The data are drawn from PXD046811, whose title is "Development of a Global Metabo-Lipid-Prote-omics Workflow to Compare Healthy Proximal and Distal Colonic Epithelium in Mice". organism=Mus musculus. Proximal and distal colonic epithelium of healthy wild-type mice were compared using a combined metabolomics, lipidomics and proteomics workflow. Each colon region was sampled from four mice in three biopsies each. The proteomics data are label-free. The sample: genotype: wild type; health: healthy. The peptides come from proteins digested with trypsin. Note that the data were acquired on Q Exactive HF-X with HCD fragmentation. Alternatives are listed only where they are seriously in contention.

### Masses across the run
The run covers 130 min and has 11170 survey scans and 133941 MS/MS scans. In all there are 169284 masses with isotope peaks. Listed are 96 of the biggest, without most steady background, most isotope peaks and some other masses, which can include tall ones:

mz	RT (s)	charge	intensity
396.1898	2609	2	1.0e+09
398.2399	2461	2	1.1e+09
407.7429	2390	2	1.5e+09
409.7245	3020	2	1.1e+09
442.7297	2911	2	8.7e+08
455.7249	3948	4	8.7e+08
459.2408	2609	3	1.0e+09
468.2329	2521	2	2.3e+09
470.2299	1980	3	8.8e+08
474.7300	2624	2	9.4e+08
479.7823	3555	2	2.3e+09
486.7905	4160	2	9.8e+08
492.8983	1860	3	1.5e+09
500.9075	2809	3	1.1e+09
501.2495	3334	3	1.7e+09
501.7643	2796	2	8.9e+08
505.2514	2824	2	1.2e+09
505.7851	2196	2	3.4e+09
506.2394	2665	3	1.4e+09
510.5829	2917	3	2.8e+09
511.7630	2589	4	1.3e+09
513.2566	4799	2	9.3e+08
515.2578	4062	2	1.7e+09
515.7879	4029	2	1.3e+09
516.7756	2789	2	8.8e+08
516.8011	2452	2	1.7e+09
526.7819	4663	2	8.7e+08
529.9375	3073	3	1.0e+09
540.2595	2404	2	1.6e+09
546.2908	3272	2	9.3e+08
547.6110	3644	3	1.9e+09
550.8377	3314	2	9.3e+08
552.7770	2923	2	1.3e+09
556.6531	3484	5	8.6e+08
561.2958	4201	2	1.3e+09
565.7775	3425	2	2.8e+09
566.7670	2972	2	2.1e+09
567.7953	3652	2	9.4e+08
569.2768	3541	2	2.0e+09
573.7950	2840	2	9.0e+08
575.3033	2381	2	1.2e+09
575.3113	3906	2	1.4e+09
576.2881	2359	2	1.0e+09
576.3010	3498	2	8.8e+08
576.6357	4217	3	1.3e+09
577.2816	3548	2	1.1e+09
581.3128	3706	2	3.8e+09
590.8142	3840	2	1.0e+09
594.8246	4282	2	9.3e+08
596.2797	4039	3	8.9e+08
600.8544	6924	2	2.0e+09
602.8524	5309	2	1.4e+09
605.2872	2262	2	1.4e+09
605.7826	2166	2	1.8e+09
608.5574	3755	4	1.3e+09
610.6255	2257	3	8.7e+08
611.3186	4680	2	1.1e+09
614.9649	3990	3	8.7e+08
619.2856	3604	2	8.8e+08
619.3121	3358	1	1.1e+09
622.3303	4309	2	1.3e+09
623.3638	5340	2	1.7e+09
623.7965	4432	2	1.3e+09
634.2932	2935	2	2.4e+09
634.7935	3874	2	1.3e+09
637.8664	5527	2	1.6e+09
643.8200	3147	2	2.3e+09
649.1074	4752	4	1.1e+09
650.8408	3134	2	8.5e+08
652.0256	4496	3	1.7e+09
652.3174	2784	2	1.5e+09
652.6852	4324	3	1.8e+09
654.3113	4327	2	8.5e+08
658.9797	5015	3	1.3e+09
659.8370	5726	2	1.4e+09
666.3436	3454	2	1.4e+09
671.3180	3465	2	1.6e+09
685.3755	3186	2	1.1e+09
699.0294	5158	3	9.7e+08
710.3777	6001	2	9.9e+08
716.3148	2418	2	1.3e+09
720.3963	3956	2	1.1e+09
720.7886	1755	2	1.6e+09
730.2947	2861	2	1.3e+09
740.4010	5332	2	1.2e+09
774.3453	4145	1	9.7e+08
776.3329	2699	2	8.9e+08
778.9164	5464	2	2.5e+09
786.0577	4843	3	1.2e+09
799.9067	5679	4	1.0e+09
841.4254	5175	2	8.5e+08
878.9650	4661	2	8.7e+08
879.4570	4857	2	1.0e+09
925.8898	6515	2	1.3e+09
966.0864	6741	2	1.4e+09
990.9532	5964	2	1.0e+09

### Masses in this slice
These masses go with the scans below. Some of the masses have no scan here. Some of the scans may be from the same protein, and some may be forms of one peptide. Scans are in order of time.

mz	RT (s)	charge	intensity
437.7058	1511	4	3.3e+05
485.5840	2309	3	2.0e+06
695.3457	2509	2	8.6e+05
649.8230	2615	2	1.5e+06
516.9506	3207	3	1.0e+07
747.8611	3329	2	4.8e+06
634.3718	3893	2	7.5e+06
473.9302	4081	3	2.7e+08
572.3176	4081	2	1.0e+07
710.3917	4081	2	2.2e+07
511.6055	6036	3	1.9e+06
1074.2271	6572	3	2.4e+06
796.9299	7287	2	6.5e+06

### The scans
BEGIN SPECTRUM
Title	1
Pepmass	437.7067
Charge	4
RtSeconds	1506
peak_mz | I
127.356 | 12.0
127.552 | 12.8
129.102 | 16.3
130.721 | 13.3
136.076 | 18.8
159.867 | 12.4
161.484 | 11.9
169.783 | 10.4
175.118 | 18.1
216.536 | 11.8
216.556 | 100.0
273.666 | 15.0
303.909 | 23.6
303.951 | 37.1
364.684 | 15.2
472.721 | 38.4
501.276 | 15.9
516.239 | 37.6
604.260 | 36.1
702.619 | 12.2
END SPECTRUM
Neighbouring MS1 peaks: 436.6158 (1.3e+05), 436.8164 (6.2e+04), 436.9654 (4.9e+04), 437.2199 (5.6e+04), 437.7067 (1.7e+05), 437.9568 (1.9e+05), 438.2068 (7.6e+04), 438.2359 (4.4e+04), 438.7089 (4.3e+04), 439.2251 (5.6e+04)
Labelled peaks: y1 at 175.118, y6^2 at 364.684, y8^2 at 472.721, y9^2 at 516.239, b6 at 604.260
Leading candidate: GDKTSDLSSEAHC(+57.02)GKR
P(correct): 90%
From: Leucine zipper protein 1 (Luzp1, Q8R4U7)

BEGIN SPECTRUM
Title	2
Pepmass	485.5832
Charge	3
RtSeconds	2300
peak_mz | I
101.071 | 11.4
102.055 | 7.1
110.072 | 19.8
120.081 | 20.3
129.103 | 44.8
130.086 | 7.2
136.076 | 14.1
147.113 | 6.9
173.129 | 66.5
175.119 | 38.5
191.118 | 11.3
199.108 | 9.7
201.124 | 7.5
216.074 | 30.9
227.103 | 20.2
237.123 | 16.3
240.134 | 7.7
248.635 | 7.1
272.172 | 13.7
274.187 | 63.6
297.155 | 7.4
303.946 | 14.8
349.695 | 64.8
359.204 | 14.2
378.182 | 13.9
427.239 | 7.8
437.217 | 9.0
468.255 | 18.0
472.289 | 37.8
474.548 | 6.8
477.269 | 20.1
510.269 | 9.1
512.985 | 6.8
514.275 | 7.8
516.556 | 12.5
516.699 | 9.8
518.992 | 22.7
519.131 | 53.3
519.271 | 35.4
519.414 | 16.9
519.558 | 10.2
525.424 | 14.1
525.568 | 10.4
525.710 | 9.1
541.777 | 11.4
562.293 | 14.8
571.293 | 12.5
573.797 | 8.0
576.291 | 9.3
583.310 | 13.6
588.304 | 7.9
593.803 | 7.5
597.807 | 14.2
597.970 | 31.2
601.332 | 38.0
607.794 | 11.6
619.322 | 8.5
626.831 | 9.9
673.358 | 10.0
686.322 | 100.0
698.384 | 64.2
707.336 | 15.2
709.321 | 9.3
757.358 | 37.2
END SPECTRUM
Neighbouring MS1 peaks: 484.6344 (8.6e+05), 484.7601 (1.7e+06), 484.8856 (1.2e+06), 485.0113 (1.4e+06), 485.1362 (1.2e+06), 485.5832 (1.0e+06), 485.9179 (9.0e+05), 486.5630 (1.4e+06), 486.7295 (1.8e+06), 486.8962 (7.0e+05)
Labelled peaks: y1 at 175.119, y2 at 272.172, y3 at 359.204, y4 at 472.289, y5 at 601.332, y6 at 698.384, y6^2 at 349.695, b4 at 427.239, b5 at 514.275, b6 at 571.293, b7 at 686.322, b8 at 757.358, b2-NH3^2 at 120.081, b5-H2O^2 at 248.635, imm E at 102.055
Leading candidate: RVGNSGDAPELSPR
P(correct): 99%
From: Leucine zipper protein 1 (Luzp1, Q8R4U7)

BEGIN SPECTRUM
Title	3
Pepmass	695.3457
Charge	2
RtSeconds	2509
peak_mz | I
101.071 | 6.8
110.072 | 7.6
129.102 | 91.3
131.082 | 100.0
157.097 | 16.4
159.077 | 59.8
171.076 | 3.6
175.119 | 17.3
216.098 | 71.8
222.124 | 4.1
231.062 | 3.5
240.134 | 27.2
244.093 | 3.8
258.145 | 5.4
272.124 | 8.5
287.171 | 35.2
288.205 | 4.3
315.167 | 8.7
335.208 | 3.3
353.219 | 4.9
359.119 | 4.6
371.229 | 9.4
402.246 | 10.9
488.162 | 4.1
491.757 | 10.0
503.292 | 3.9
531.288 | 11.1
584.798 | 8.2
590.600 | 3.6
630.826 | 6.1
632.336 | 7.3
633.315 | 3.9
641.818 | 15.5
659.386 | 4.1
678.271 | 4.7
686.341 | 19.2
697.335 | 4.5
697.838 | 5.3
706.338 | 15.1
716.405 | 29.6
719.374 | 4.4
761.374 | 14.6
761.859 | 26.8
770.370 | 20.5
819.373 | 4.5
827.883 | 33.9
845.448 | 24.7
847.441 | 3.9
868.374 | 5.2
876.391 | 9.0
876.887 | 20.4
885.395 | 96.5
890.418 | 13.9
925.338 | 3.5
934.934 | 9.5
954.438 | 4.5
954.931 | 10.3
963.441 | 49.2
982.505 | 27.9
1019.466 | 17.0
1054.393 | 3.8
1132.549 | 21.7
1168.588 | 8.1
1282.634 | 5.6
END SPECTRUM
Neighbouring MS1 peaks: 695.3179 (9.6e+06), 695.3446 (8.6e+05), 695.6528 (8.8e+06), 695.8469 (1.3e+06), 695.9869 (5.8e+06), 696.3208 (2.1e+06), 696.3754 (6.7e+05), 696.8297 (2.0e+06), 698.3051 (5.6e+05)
Labelled peaks: y1 at 175.119, y4 at 503.292, y5 at 632.336, y6 at 761.374, y7 at 890.418, y8 at 1019.466, y9 at 1132.549, y10^2 at 630.826, b2 at 258.145, b3 at 371.229, b2-H2O at 240.134, b3-H2O at 353.219, p-H2O^2 at 686.341
Leading candidate: EKLEEEENLTR
P(correct): 99%
From: Leucine zipper protein 1 (Luzp1, Q8R4U7)
Apparently also in the isolation window: SAGVDDQENWHEGKENIR (3+), giving b2 at 159.077, b3 at 216.098, y2 at 288.205, b4 at 315.167, y3 at 402.246, y4 at 531.288, y5 at 659.386, y6 at 716.405, y7 at 845.448, y8 at 982.505, y9 at 1168.588, y10 at 1282.634

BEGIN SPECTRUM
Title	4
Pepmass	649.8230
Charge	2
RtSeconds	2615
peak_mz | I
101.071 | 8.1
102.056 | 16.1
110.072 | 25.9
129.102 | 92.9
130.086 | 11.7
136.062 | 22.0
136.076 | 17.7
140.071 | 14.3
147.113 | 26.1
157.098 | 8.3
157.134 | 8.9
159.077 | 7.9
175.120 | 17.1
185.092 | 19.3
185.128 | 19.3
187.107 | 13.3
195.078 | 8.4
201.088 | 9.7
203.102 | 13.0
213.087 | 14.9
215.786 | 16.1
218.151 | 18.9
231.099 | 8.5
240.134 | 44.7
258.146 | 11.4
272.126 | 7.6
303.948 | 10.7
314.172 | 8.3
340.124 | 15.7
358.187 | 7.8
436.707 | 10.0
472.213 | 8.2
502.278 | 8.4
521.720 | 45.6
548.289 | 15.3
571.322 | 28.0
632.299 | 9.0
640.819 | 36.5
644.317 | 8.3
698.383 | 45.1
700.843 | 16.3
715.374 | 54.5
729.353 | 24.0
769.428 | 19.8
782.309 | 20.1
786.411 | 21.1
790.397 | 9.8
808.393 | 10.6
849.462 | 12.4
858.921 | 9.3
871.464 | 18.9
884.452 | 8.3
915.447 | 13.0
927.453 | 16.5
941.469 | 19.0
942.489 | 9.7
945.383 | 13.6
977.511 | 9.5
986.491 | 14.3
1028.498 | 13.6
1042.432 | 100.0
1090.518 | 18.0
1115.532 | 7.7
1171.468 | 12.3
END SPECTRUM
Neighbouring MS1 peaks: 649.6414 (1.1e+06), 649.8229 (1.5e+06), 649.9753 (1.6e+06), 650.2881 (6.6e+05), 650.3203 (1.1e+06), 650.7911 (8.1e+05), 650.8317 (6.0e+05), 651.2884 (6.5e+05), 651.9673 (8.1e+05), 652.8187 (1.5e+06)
Labelled peaks: y1 at 175.120, y6 at 698.383, y7 at 769.428, y8 at 884.452, y9 at 941.469, y10 at 1028.498, b2 at 157.098, a2 at 129.102, p-H2O^2 at 640.819, imm E at 102.056
Leading candidate: VGNSGDAPELSPR
P(correct): 99%
From: Leucine zipper protein 1 (Luzp1, Q8R4U7)

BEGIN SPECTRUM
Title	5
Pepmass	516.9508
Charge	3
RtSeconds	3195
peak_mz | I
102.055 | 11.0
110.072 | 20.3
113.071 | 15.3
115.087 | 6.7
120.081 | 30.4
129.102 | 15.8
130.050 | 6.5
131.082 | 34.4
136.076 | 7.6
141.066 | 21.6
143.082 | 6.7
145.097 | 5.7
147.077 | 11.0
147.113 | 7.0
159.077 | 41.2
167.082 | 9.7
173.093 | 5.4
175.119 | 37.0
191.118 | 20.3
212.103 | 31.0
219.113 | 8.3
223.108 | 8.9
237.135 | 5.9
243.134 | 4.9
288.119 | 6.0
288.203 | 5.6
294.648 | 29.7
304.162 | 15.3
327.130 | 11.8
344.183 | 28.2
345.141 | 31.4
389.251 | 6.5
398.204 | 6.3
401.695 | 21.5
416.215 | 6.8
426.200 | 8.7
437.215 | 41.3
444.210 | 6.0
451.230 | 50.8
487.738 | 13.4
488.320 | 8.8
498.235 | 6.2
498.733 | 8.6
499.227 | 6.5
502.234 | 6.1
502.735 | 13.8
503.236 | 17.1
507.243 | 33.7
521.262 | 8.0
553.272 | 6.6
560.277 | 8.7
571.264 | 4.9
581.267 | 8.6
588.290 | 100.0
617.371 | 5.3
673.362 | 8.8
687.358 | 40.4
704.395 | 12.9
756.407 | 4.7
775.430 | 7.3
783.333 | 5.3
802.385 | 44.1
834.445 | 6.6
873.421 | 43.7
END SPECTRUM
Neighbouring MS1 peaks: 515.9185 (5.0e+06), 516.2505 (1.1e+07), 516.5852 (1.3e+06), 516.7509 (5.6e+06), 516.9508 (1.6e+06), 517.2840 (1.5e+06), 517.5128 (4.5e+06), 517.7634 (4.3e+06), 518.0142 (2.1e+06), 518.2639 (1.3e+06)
Labelled peaks: y1 at 175.119, y3 at 389.251, y4 at 488.320, y6 at 704.395, y7 at 775.430, b5 at 560.277, b6 at 673.362, b7-H2O at 756.407, imm E at 102.055
Leading candidate: RTQSSLTASEVLTR
P(correct): 99%
From: Leucine zipper protein 1 (Luzp1, Q8R4U7)

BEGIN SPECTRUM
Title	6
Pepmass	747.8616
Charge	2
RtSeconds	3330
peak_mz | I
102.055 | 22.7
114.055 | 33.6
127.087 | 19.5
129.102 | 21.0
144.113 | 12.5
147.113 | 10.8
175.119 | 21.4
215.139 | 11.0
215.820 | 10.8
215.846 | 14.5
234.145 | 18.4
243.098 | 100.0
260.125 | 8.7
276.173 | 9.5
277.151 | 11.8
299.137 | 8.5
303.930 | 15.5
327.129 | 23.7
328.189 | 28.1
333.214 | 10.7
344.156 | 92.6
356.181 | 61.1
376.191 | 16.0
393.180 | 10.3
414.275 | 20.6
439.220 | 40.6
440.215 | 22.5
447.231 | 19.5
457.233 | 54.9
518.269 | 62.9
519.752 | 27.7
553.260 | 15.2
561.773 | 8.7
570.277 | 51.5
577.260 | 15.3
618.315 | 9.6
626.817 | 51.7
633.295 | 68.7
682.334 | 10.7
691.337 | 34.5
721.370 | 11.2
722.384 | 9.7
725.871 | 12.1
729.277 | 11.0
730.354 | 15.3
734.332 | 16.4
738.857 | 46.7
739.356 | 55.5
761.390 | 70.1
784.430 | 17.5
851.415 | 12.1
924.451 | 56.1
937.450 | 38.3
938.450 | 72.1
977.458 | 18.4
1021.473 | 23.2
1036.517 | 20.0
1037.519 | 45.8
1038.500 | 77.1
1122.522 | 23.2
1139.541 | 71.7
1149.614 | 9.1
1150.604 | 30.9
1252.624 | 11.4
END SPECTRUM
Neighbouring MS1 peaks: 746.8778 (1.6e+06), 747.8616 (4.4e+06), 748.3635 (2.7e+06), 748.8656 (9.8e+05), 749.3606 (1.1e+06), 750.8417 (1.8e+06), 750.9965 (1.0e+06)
Labelled peaks: y1 at 175.119, y3 at 376.191, y4 at 447.231, y5 at 518.269, y6 at 633.295, y7 at 761.390, y8 at 924.451, y9 at 1038.500, y9^2 at 519.752, y10 at 1139.541, y10^2 at 570.277, y11 at 1252.624, y11^2 at 626.817, y12^2 at 691.337, b1 at 114.055, b2 at 243.098, b3 at 356.181, b4 at 457.233, b6 at 734.332, b8 at 977.458, y9-NH3 at 1021.473, y10-NH3 at 1122.522, y12-H2O^2 at 682.334, b4-H2O at 439.220, b5-H2O at 553.260, a3 at 328.189, p-H2O^2 at 738.857, p-NH3^2 at 739.356, int(LT) at 215.139, int(AASN) at 344.156, imm E at 102.055
Leading candidate: (+42.01)-AELTNYKDAASNR
P(correct): 99%
From: Leucine zipper protein 1 (Luzp1, Q8R4U7)

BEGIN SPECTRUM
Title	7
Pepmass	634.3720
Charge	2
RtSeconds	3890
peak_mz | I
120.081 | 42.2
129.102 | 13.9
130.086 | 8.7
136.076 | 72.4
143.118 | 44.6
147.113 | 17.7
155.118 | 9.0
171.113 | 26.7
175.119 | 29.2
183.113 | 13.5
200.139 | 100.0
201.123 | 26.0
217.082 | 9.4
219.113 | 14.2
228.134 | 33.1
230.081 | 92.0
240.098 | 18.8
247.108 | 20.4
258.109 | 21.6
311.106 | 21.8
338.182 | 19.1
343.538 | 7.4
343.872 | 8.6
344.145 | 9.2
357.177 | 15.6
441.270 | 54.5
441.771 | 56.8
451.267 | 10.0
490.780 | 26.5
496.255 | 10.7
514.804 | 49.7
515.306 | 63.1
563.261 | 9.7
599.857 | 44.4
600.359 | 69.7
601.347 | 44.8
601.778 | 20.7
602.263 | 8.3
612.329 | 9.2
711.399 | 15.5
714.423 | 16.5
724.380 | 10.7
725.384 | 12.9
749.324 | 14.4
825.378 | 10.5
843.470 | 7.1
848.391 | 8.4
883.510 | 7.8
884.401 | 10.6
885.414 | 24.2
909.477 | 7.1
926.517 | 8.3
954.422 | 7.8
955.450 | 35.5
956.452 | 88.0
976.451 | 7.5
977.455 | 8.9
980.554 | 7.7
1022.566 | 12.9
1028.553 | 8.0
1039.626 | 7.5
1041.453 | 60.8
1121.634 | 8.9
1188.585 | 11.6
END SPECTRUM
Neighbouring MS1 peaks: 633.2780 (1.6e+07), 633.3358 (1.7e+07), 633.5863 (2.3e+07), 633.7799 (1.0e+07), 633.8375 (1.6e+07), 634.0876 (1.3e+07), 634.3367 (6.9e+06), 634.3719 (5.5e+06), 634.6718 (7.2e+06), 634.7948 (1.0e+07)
Labelled peaks: y1 at 147.113, y9 at 1039.626, b3 at 344.145, b8 at 909.477, b9 at 1022.566, b10 at 1121.634, y1-H2O at 129.102, y1-NH3 at 130.086, a2 at 201.123
Leading candidate: DIDVVRPNIVK
P(correct): 90%
From: Small ribosomal subunit protein bS6m (Mrps6, P58064)
Apparently also in the isolation window: VRPC(+57.02)VVYGGAEIGQQIR (3+), giving y1 at 175.119, b5 at 612.329, b6 at 711.399, y6 at 714.423, y7 at 843.470, y10 at 1028.553, b11 at 1188.585

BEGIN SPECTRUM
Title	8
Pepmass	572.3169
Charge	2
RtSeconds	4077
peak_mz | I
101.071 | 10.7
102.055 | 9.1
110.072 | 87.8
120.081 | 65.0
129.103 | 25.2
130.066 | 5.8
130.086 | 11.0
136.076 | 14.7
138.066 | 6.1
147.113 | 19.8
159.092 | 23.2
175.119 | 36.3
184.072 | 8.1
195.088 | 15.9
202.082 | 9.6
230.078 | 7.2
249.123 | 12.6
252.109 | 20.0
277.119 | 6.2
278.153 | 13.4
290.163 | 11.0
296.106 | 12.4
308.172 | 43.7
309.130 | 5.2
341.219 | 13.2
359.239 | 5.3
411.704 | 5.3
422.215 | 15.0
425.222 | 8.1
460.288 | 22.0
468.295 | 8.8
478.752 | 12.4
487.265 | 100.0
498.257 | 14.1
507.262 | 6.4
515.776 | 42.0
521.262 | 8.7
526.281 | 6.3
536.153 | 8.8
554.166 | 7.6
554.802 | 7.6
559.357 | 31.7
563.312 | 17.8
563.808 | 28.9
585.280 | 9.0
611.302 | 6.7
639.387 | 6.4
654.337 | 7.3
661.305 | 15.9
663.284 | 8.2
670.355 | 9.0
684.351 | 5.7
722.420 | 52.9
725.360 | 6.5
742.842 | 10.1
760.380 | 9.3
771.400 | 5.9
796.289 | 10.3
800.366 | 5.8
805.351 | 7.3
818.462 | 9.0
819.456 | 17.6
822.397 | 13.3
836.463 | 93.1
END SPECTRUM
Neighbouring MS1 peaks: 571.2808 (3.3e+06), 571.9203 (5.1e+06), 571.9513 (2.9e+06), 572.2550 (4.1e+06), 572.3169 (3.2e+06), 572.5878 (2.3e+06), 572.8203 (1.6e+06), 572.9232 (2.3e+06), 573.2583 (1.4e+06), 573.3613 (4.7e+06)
Labelled peaks: y1 at 175.119, y3 at 359.239, y4 at 460.288, y5 at 559.357, y6 at 722.420, y7 at 836.463, y8^2 at 487.265, y9^2 at 515.776, b3 at 308.172, b4 at 422.215, b5 at 585.280, b6 at 684.351, y8-NH3^2 at 478.752, y9-NH3^2 at 507.262, b3-H2O at 290.163, p-H2O^2 at 563.312, p-NH3^2 at 563.808, int(GH) at 195.088, int(HN) at 252.109, int(GHN) at 309.130, imm H at 110.072, imm Y at 136.076
Leading candidate: LGHNYVTAIR
P(correct): 99%
From: Serotransferrin (Tf, Q921I1)

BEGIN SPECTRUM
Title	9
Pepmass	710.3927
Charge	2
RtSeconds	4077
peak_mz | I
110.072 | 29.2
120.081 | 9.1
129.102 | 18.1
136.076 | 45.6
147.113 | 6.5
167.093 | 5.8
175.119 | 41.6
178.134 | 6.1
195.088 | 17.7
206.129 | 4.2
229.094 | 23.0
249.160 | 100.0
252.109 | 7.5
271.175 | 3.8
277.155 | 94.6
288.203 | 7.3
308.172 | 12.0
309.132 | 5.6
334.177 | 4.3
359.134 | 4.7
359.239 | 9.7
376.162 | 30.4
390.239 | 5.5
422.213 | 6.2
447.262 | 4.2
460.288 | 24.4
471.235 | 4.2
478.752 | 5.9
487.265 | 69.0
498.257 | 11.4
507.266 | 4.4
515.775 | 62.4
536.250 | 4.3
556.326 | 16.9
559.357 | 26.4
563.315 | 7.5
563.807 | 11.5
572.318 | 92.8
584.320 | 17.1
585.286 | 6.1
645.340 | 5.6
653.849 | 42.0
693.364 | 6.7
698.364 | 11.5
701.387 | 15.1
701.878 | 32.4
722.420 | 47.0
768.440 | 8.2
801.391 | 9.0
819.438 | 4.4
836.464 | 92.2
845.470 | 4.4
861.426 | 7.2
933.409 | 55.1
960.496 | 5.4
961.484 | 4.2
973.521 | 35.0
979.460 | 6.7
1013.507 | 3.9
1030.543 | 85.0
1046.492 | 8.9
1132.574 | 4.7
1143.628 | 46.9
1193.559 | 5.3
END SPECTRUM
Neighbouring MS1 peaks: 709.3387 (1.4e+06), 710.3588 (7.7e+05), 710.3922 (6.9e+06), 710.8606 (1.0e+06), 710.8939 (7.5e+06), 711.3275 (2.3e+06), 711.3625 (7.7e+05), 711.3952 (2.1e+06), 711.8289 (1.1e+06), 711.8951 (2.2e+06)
Against scan 8, the neutral mass is about 276.15 Da heavier. The two peak together, so the shorter may have broken off the longer in the ion source. Recurring here: that scan's y1, y3, y4, y5, y6, y7, y8^2 and y9^2. Moved by the same mass: scan 8's b3 to 584.320 (b5 here), b4 to 698.364 (b6 here), b5 to 861.426 (b7 here), b6 to 960.496 (b8 here).
Labelled peaks: y1 at 175.119, y2 at 288.203, y3 at 359.239, y4 at 460.288, y5 at 559.357, y6 at 722.420, y7 at 836.464, y8 at 973.521, y8^2 at 487.265, y9 at 1030.543, y9^2 at 515.775, y10 at 1143.628, y10^2 at 572.318, y11^2 at 653.849, b2 at 277.155, b3 at 390.239, b4 at 447.262, b5 at 584.320, b6 at 698.364, b7 at 861.426, b8 at 960.496, b10 at 1132.574, y2-NH3 at 271.175, y7-NH3 at 819.438, y8-NH3^2 at 478.752, y9-NH3 at 1013.507, y9-NH3^2 at 507.266, y10-H2O^2 at 563.315, y10-NH3^2 at 563.807, y11-NH3^2 at 645.340, b7-H2O^2 at 422.213, a2 at 249.160, a5 at 556.326, p-H2O^2 at 701.387, p-NH3^2 at 701.878, int(GH-CO) at 167.093, int(GH) at 195.088, int(HN) at 252.109, int(LGH) at 308.172, int(GHN) at 309.132, int(YLG) at 334.177, int(YLGH) at 471.235, imm H at 110.072, imm Y at 136.076
Leading candidate: LYLGHNYVTAIR
P(correct): 99%
From: Serotransferrin (Tf, Q921I1)

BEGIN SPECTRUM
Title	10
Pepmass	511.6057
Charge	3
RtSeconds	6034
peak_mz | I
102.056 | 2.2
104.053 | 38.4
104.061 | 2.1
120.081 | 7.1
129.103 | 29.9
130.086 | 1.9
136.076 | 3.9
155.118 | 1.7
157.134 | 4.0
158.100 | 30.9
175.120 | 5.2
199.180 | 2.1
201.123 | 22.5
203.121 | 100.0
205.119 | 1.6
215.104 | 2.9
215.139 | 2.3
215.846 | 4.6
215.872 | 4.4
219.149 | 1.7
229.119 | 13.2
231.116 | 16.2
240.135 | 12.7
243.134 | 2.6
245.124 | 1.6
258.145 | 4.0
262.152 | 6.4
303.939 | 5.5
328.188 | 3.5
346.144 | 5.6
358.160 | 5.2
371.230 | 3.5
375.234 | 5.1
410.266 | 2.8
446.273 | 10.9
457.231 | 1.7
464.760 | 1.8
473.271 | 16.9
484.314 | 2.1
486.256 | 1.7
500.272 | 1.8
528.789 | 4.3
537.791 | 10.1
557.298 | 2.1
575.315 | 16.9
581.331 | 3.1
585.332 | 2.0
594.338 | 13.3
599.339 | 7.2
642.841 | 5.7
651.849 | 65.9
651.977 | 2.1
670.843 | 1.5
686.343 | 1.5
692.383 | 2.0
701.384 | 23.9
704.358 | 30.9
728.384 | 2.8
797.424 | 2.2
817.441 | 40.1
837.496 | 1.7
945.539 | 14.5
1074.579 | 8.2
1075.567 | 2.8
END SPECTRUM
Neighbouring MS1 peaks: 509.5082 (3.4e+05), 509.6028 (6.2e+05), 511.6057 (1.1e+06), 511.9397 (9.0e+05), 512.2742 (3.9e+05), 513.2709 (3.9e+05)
Labelled peaks: y1 at 175.120, y2 at 262.152, y3 at 375.234, y4 at 446.273, y5 at 575.315, y6 at 704.358, y7 at 817.441, y8 at 945.539, y8^2 at 473.271, y9 at 1074.579, y9^2 at 537.791, y10^2 at 594.338, y11^2 at 651.849, y12^2 at 701.384, b2 at 231.116, b3 at 346.144, y2-NH3 at 245.124, y6-H2O at 686.343, y8-NH3^2 at 464.760, y9-H2O^2 at 528.789, y10-H2O^2 at 585.332, y11-H2O^2 at 642.841, y12-H2O^2 at 692.383, b12-H2O^2 at 670.843, a2 at 203.121, int(LS) at 201.123, int(VD) at 215.104, int(LE-CO) at 215.139, int(DL) at 229.119, int(EK-H2O) at 240.135, int(LE) at 243.134, int(EK) at 258.145, int(VDL) at 328.188, int(DLE) at 358.160, int(LEK) at 371.230, int(VDLE) at 457.231, int(LEKL) at 484.314, int(DLEK) at 486.256, int(EKLE) at 500.272, imm E at 102.056, imm M at 104.053
Leading candidate: MVDLEKLEEALSR
P(correct): 99%
From: Leucine zipper protein 1 (Luzp1, Q8R4U7)

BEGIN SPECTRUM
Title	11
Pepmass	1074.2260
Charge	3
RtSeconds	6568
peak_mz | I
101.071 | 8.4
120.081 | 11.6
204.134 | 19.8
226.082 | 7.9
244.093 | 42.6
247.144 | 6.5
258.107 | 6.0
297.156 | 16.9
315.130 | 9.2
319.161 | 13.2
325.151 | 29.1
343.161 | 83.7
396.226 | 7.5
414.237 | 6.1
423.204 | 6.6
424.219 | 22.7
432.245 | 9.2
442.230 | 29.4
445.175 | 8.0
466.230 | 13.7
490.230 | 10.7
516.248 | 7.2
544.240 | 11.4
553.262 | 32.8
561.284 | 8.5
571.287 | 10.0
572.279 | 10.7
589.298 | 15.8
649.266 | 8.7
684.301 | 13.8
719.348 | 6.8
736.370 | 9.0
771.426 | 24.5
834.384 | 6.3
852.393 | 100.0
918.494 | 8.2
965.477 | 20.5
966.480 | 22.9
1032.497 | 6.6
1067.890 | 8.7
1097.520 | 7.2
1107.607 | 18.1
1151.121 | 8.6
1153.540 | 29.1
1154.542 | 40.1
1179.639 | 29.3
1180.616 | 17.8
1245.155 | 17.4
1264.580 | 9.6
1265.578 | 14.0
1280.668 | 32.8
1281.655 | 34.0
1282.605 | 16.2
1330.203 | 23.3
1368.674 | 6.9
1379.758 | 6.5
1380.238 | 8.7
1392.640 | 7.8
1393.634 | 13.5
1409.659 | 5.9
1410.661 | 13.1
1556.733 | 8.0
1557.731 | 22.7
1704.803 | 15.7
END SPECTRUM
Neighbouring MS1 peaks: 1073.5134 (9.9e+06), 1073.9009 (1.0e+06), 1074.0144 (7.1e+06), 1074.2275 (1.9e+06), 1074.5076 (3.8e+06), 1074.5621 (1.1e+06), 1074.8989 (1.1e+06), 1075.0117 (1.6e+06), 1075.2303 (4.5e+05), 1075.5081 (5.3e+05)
Labelled peaks: no assignments
Leading candidate: unassigned
A peptide near this m/z would explain some peaks: ENVVFFQQGMLPAMSFDGK (2+), giving y2 at 204.134, b2 at 244.093, y3 at 319.161, b3 at 343.161, b4 at 442.230, y4 at 466.230, y5 at 553.262, b5 at 589.298, y6 at 684.301, b6 at 736.370, y8 at 852.393, y9 at 965.477, y11 at 1153.540, y13 at 1409.659, y14 at 1556.733

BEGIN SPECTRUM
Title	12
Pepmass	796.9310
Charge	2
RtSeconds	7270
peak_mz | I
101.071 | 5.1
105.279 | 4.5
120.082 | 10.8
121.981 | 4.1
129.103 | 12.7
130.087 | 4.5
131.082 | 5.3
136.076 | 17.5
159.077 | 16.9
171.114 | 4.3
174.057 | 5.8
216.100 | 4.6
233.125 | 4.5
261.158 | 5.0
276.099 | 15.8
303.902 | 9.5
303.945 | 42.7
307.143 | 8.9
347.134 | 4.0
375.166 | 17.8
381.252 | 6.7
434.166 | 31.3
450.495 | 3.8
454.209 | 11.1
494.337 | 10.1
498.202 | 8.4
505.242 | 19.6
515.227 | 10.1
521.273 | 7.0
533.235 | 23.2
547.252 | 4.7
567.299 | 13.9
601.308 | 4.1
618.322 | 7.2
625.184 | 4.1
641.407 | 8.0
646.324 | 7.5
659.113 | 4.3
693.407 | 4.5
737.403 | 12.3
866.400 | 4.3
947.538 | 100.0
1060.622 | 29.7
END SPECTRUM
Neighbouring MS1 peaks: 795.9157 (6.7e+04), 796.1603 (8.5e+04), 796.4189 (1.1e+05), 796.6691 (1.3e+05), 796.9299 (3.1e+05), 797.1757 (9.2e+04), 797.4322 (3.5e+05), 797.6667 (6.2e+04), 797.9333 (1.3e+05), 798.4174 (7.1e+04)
Labelled peaks: y2 at 307.143, y3 at 454.209, y4 at 567.299, y6 at 737.403, y8 at 947.538, y9 at 1060.622, b2 at 159.077, b3 at 216.100, b4 at 434.166, b5 at 533.235, b6 at 646.324, y1-H2O at 129.103, y1-NH3 at 130.087, b5-H2O at 515.227, a2 at 131.082, a5 at 505.242, a6 at 618.322, int(IG) at 171.114, int(LF) at 261.158, int(GW(+31.99)) at 276.099, int(AGW(+31.99)) at 347.134, int(GW(+31.99)V) at 375.166, int(IPIG) at 381.252, int(PIGLL) at 494.337, int(PIGLLF) at 641.407, imm F at 120.082
Leading candidate: SAGW(+31.99)VIPIGLLFC(+57.02)K
P(correct): 90%
From: Serotransferrin (Tf, Q921I1)

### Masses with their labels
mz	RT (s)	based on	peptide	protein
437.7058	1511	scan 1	GDKTSDLSSEAHC(+57.02)GKR	Luzp1
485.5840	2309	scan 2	RVGNSGDAPELSPR	Luzp1
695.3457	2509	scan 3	EKLEEEENLTR	Luzp1
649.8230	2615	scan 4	VGNSGDAPELSPR	Luzp1
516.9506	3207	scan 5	RTQSSLTASEVLTR	Luzp1
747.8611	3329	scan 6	(+42.01)-AELTNYKDAASNR	Luzp1
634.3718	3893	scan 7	DIDVVRPNIVK	Mrps6
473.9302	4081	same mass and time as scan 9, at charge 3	LYLGHNYVTAIR	Tf
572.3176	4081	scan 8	LGHNYVTAIR	Tf
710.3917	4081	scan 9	LYLGHNYVTAIR	Tf
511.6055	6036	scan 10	MVDLEKLEEALSR	Luzp1
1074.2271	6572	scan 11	unlabelled	-
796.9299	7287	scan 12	SAGW(+31.99)VIPIGLLFC(+57.02)K	Tf

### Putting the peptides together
- Scans 1, 2, 3, 4, 5, 6 and 10: 7 peptides of Leucine zipper protein 1 (Luzp1, Q8R4U7). These scans cover residues 2-14, 94-104, 117-129, 528-543 and 971-998 of its 1068 residues.
- Scans 8, 9 and 12: 3 peptides of Serotransferrin (Tf, Q921I1). These scans cover residues 144-157 and 332-343 of its 697 residues.